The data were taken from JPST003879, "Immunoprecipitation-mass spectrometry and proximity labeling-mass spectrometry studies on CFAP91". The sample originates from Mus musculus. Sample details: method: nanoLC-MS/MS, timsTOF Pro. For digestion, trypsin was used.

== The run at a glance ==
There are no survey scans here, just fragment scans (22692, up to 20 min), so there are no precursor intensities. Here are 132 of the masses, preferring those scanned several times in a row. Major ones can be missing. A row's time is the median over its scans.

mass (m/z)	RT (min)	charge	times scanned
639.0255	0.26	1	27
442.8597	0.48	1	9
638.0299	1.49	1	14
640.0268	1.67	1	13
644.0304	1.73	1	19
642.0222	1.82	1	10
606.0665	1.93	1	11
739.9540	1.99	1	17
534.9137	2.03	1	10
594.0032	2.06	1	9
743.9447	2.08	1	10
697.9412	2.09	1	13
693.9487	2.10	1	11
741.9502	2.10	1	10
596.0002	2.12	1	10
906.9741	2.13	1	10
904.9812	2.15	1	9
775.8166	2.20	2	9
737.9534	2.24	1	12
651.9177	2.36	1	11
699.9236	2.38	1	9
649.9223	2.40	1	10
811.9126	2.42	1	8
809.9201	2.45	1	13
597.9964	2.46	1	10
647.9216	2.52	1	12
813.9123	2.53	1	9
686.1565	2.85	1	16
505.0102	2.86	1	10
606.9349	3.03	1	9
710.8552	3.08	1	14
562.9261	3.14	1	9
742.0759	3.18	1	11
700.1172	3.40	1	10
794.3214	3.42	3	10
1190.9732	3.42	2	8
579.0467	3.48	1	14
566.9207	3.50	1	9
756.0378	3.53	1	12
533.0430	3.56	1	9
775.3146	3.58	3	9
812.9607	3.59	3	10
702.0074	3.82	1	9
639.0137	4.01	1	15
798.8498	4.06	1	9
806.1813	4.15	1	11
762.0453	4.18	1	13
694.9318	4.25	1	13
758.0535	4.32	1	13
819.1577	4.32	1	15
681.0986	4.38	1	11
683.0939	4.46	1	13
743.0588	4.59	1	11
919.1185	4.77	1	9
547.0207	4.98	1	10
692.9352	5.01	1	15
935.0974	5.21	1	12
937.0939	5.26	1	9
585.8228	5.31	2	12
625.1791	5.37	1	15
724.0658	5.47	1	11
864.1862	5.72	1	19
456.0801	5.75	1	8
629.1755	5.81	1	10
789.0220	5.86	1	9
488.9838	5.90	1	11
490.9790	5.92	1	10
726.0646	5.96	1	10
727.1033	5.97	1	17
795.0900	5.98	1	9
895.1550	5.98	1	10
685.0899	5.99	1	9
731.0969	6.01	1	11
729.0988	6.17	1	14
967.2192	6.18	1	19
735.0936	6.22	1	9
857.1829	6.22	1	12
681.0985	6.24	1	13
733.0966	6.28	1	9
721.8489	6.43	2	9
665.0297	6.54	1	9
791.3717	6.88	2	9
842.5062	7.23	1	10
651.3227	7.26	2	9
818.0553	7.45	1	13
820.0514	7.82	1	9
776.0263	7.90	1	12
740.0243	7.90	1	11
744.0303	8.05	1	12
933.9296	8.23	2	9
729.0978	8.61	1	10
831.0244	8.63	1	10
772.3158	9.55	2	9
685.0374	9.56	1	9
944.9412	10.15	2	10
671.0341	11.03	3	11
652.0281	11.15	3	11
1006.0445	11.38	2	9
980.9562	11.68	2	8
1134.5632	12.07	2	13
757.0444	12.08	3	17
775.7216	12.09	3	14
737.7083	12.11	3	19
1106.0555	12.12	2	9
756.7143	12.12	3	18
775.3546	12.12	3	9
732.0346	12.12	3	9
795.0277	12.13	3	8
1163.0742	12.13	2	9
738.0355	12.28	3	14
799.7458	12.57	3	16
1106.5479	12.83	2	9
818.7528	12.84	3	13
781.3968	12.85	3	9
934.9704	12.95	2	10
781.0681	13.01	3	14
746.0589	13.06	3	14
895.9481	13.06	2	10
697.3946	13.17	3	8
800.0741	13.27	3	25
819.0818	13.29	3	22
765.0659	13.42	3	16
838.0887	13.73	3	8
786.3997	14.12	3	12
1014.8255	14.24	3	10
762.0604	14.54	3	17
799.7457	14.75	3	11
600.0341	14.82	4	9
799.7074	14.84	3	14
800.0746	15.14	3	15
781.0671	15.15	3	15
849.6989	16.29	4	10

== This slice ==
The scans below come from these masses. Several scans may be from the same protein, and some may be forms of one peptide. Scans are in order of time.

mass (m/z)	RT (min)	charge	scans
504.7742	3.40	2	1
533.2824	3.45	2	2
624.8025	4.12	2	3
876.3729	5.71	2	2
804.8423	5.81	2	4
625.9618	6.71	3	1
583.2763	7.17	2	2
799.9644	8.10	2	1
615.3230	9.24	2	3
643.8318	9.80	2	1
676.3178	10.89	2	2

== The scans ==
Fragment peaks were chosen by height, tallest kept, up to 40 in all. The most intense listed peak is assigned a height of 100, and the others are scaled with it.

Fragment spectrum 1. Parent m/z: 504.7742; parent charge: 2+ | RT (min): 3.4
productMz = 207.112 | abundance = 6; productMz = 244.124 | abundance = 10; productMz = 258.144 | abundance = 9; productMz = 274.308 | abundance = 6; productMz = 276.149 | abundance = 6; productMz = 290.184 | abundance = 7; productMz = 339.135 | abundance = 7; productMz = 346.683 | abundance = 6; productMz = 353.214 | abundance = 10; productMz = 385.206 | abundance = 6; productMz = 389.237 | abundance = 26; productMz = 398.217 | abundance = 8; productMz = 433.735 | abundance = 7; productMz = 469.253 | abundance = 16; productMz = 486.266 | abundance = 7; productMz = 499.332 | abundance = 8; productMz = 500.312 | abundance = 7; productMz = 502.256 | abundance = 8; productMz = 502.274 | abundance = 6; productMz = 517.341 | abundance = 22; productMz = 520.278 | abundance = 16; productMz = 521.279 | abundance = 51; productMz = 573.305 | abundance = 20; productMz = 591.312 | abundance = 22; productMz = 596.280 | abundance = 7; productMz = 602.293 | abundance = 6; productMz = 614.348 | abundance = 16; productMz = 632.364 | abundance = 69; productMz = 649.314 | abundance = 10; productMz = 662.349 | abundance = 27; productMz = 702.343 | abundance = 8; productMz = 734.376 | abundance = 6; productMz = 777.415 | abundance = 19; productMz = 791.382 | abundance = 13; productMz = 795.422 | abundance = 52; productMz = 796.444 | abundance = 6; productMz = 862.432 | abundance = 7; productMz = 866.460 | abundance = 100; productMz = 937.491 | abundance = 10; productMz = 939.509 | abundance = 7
Likeliest peptide: AAAYDKLEK
Est. probability: 99%
Source protein: Myosin-11 (Myh11, O08638)
Fragment ions: 389.237 y3; 517.341 y4; 632.364 y5; 795.422 y6; 398.217 y6²⁺; 866.460 y7; 433.735 y7²⁺; 937.491 y8; 469.253 y8²⁺; 862.432 b8; 258.144 y2-H2O; 499.332 y4-H2O; 500.312 y4-NH3; 614.348 y5-H2O; 777.415 y6-H2O; 602.293 b6-H2O; 520.278 int(YDKL)

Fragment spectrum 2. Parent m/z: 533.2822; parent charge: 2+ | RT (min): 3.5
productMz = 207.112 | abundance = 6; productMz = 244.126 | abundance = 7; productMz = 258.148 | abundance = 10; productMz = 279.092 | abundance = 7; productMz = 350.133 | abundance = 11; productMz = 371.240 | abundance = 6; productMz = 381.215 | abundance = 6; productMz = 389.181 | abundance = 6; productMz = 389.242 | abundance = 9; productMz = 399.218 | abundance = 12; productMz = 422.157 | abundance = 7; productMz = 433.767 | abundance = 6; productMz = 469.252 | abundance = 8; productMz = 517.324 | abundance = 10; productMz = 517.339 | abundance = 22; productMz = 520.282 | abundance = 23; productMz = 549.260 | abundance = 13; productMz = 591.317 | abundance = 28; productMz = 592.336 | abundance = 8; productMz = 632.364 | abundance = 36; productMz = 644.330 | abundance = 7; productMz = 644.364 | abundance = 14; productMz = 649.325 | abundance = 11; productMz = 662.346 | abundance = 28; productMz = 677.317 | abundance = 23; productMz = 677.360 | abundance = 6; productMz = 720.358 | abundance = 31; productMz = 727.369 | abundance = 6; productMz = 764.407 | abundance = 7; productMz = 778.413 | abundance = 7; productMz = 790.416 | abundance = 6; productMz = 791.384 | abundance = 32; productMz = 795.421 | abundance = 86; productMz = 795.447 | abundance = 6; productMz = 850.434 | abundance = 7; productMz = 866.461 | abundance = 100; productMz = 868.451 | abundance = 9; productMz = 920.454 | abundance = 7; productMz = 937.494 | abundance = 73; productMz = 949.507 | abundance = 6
Against scan 1, this peptide measures about 57.02 Da heavier. Shared peaks include scan 1's y3, y4, y5, y6, y7, y8 and y8²⁺.
Likeliest peptide: (cam)-AAAYDKLEK
Est. probability: 85%
Source protein: Myosin-11 (Myh11, O08638)
Fragment ions: 389.242 y3; 517.339 y4; 632.364 y5; 795.421 y6; 866.461 y7; 937.494 y8; 469.252 y8²⁺; 677.317 b6; 790.416 b7; 258.148 y2-H2O; 778.413 y6-NH3; 350.133 int(AYD)

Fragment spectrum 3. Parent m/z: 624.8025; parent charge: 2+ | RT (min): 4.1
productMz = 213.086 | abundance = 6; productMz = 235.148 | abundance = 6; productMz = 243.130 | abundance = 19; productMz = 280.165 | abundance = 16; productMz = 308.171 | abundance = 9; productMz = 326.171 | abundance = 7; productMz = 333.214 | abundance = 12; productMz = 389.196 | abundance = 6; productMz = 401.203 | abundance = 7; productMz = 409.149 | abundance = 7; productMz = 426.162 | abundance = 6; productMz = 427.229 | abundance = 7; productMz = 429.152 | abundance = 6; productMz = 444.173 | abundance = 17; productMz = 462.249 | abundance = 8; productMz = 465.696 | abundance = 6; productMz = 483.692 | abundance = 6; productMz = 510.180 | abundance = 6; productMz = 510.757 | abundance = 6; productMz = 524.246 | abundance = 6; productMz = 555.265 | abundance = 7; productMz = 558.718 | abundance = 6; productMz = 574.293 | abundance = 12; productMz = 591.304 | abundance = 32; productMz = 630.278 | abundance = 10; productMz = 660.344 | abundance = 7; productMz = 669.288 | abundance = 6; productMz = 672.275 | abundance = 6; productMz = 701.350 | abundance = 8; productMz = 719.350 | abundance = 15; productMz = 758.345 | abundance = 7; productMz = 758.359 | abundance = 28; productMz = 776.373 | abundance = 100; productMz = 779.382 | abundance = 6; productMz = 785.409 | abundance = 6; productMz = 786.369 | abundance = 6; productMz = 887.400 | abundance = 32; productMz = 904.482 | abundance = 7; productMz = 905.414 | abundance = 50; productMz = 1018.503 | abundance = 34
Likeliest peptide: ETLEGQEEVSK
Est. probability: 99%
Source protein: Calmegin (Clgn, P52194)
Fragment ions: 333.214 y3; 462.249 y4; 591.304 y5; 719.350 y6; 776.373 y7; 905.414 y8; 1018.503 y9; 701.350 y6-H2O; 758.359 y7-H2O; 887.400 y8-H2O; 213.086 b2-H2O; 326.171 b3-H2O; 243.130 int(LE); 401.203 int(TLEG)

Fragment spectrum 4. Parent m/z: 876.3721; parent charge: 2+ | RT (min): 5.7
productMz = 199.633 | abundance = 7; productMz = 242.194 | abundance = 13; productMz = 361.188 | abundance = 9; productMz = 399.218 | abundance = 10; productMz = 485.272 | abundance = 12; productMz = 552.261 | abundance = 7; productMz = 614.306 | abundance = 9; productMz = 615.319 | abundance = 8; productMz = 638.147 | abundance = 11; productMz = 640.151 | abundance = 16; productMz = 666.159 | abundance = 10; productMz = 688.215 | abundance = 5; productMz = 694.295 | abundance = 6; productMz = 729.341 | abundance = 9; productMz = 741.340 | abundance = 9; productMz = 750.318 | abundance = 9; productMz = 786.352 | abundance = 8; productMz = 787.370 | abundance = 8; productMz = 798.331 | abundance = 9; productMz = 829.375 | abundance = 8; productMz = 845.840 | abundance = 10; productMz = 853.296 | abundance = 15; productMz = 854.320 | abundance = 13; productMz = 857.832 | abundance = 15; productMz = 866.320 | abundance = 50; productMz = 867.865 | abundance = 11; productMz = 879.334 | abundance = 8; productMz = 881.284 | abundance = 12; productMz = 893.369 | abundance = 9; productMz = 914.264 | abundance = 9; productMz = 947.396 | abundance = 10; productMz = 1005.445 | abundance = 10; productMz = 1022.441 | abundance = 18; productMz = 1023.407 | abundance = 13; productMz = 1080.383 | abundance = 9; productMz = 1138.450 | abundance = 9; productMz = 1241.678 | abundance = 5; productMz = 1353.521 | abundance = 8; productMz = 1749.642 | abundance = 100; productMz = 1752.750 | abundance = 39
Likeliest peptide: (cam)-VIENTDGSEEEMDAR
Est. probability: 90%
Source protein: Myosin-11 (Myh11, O08638)
Fragment ions: 361.188 y3; 750.318 y6; 879.334 y7; 1023.407 y9; 1138.450 y10; 1353.521 y12; 798.331 y14²⁺; 399.218 b3; 614.306 b5; 729.341 b6; 786.352 b7; 867.865 precursor-NH3²⁺

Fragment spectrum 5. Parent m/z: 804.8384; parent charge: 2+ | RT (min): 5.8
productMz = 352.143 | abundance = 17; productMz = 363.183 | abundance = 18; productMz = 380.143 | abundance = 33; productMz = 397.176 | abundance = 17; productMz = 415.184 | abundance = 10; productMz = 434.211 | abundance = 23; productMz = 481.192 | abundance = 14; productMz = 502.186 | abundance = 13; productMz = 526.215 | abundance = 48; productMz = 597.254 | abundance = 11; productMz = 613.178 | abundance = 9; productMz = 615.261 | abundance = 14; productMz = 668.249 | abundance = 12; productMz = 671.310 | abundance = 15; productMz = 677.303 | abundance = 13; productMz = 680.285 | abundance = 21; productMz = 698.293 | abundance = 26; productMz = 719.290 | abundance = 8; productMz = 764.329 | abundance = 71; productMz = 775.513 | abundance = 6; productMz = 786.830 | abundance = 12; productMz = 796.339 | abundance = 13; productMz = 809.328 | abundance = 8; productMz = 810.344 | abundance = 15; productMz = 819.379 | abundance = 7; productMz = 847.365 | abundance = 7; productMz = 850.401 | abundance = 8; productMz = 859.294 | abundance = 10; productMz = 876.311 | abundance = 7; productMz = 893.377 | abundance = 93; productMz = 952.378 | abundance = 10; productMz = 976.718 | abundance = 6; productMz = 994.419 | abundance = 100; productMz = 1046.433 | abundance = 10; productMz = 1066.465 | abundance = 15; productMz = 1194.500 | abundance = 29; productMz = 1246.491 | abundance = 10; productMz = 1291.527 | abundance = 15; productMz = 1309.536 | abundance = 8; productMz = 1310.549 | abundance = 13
Likeliest peptide: (cam)-ELDEATESNEAMGR
Est. probability: 50%
Next best: E(cam)LDEATESNEAMGR (15%)
Source protein: Myosin-11 (Myh11, O08638), if the peptide is right
Fragment ions (best match): 363.183 y3; 434.211 y4; 677.303 y6; 764.329 y7; 893.377 y8; 994.419 y9; 1194.500 y11; 1309.536 y12; 415.184 b3; 615.261 b5; 1046.433 b9; 1246.491 b11; 1291.527 y12-H2O; 397.176 b3-H2O; 526.215 b4-H2O; 597.254 b5-H2O; 698.293 b6-H2O; 796.339 precursor-NH3²⁺; 1310.549 y12 iso1

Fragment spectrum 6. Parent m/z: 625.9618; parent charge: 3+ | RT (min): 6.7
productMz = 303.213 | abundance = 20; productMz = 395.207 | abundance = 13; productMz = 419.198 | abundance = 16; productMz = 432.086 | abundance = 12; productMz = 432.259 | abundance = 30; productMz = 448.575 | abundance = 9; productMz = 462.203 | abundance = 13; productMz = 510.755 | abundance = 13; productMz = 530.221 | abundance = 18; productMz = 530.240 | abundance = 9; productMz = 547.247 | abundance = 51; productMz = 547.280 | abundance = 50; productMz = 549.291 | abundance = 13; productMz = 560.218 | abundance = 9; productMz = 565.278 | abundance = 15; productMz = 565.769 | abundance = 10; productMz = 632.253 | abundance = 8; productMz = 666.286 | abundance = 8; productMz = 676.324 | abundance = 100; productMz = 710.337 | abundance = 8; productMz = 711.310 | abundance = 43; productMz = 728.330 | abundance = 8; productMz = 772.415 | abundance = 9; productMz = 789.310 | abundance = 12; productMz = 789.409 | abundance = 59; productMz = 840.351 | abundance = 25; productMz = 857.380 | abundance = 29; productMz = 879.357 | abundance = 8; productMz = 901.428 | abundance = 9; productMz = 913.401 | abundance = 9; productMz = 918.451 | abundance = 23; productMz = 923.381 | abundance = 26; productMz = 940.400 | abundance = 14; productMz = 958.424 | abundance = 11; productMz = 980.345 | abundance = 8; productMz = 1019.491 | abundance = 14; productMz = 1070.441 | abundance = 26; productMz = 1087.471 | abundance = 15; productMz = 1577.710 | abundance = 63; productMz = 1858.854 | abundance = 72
Likeliest peptide: (cam)-QLHEYETELEDERK
Est. probability: 50%
Next best: QLH(cam)EYETELEDERK (20%)
Source protein: Myosin-11 (Myh11, O08638), if the peptide is right
Fragment ions (best match): 303.213 y2; 432.259 y3; 547.280 y4; 676.324 y5; 789.409 y6; 395.207 y6²⁺; 918.451 y7; 1019.491 y8; 1577.710 y12; 565.278 b4; 728.330 b5; 857.380 b6; 958.424 b7; 1087.471 b8; 901.428 y7-NH3; 565.769 y9-H2O²⁺; 419.198 b3-NH3; 710.337 b5-H2O; 711.310 b5-NH3; 840.351 b6-NH3; 940.400 b7-H2O; 1070.441 b8-NH3; 530.221 int(EDER)

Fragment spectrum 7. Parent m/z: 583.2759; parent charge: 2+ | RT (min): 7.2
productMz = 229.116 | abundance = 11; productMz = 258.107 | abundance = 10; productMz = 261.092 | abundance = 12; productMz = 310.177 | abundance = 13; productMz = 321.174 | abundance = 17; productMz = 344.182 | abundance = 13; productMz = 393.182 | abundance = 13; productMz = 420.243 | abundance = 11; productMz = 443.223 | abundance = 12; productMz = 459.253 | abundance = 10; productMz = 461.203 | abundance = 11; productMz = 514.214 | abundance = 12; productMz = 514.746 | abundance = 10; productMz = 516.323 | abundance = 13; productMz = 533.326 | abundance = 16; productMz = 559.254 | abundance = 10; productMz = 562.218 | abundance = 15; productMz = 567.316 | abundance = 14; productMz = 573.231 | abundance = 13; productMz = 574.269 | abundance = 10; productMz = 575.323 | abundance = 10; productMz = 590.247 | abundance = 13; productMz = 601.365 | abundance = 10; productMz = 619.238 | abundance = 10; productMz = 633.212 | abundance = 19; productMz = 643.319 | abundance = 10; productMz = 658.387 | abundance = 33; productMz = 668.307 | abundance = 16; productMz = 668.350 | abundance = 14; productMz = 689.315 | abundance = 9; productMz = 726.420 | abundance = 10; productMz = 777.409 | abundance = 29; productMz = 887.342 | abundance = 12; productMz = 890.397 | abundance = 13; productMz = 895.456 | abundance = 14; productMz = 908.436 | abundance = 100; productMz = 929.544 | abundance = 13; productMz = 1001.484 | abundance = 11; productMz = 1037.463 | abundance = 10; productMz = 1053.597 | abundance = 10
Likeliest peptide: (cam)-AEMEDLVSSK
Est. probability: 85%
Source protein: Myosin-11 (Myh11, O08638)
Fragment ions: 321.174 y3; 420.243 y4; 533.326 y5; 908.436 y8; 1037.463 y9; 258.107 b2; 633.212 b5; 574.269 precursor-H2O²⁺

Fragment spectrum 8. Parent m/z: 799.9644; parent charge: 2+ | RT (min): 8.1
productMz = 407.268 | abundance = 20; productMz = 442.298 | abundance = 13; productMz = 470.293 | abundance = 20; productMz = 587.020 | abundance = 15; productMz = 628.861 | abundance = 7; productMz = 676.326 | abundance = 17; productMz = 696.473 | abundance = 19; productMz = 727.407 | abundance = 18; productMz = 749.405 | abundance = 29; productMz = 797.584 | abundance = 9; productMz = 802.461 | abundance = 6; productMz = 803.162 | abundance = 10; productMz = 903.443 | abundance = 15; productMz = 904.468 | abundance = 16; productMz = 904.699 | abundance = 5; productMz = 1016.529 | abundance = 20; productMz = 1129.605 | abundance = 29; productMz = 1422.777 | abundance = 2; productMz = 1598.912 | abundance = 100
Likeliest peptide: LKEVLLQVEDERK
Est. probability: 90%
Source protein: Myosin-11 (Myh11, O08638)
Fragment ions: 676.326 y5; 903.443 y7; 1016.529 y8; 1129.605 y9; 470.293 b4; 696.473 b6; 442.298 a4

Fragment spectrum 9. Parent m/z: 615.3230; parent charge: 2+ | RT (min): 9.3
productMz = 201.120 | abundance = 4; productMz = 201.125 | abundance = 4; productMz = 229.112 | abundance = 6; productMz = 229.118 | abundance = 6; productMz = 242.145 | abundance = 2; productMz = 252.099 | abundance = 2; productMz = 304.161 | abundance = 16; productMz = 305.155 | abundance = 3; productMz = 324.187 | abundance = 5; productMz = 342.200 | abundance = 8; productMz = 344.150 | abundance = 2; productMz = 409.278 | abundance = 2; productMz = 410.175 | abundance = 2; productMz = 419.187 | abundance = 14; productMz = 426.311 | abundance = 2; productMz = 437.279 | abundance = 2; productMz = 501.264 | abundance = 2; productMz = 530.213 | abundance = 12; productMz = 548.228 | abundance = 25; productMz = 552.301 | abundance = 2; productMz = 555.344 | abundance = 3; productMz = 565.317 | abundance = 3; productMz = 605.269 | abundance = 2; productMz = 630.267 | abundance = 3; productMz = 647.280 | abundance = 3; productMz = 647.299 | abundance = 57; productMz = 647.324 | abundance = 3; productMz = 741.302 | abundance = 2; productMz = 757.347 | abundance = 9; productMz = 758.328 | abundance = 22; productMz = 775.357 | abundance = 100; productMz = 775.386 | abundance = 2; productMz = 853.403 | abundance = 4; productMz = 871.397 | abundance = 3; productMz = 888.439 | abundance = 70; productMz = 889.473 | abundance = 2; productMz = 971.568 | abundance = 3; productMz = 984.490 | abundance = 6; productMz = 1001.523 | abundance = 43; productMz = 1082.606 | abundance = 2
Likeliest peptide: EVLLQVEDER
Est. probability: 99%
Source protein: Myosin-11 (Myh11, O08638)
Fragment ions: 304.161 y2; 419.187 y3; 548.228 y4; 647.299 y5; 775.357 y6; 888.439 y7; 1001.523 y8; 501.264 y8²⁺; 229.118 b2; 342.200 b3; 530.213 y4-H2O; 630.267 y5-NH3; 757.347 y6-H2O; 758.328 y6-NH3; 984.490 y8-NH3; 324.187 b3-H2O; 437.279 b4-H2O; 201.125 a2

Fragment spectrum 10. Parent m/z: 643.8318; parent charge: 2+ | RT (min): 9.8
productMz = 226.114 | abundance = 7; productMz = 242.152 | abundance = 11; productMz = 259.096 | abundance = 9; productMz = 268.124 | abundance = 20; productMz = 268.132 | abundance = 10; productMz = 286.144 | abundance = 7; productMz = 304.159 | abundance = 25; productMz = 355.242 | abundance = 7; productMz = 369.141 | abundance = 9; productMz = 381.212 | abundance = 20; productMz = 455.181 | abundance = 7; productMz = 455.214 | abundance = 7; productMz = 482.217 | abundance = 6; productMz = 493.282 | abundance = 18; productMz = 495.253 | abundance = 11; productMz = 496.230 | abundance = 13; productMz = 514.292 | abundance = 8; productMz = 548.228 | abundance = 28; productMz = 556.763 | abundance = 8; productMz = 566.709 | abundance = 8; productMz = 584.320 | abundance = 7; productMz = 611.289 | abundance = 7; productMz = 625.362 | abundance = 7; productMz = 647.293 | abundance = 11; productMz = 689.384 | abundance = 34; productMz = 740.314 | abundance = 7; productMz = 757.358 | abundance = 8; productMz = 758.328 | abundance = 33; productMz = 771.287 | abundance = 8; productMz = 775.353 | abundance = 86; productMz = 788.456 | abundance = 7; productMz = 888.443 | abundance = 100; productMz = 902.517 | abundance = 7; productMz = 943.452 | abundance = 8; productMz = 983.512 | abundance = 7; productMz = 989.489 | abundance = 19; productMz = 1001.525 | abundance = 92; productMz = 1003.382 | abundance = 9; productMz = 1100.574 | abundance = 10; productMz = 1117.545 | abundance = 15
Against scan 9, the neutral mass is about 57.02 Da heavier. Shared peaks include scan 9's y2, y4, y5, y6, y7 and y8. Shifted by that mass: that scan's b2 to 286.144.
Likeliest peptide: (cam)-EVLLQVEDER
Est. probability: 50%
Next best: E(cam)VLLQVEDER (30%)
Source protein: Myosin-11 (Myh11, O08638), if the peptide is right
Fragment ions (best match): 304.159 y2; 548.228 y4; 647.293 y5; 775.353 y6; 888.443 y7; 1001.525 y8; 1100.574 y9; 286.144 b2; 983.512 b8; 757.358 y6-H2O; 758.328 y6-NH3; 268.132 b2-H2O; 381.212 b3-H2O

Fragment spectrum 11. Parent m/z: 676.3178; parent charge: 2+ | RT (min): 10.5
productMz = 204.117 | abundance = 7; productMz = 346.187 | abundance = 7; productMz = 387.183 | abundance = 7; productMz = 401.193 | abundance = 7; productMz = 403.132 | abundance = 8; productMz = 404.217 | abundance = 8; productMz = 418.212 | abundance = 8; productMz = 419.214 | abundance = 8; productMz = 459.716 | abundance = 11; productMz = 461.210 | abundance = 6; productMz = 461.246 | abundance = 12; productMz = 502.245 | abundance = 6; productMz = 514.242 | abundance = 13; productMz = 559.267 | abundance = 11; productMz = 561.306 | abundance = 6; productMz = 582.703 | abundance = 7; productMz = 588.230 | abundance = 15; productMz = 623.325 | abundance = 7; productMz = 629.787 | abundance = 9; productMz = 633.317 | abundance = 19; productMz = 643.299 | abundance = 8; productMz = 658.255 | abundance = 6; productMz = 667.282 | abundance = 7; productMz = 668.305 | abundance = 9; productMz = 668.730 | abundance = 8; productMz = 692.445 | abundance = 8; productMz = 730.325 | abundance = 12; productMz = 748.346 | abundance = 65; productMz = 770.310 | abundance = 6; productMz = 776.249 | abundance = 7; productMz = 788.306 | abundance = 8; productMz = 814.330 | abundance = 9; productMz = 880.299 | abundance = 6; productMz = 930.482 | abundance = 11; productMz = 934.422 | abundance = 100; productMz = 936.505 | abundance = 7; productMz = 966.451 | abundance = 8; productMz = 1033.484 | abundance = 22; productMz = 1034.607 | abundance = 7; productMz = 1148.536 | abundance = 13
Likeliest peptide: unknown

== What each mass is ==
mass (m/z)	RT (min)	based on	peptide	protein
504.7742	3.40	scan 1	AAAYDKLEK	Myh11
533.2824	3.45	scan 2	(cam)-AAAYDKLEK	Myh11
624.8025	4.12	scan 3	ETLEGQEEVSK	Clgn
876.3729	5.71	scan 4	(cam)-VIENTDGSEEEMDAR	Myh11
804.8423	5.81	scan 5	(cam)-ELDEATESNEAMGR (uncertain)	Myh11, if the peptide is right
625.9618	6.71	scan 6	(cam)-QLHEYETELEDERK (only a guess)	Myh11, if the peptide is right
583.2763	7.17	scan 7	(cam)-AEMEDLVSSK	Myh11
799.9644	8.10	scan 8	LKEVLLQVEDERK	Myh11
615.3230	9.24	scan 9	EVLLQVEDER	Myh11
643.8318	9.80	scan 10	(cam)-EVLLQVEDER (uncertain)	Myh11, if the peptide is right
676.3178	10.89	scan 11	unassigned	-

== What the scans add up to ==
- Scans 1, 2, 4, 7, 8 and 9: 5 peptides of Myosin-11 (Myh11, O08638). These scans cover residues 1412-1420, 1511-1520, 1851-1863 and 1947-1961 of its 1972 residues. Scans 5, 6 and 10 may belong here too.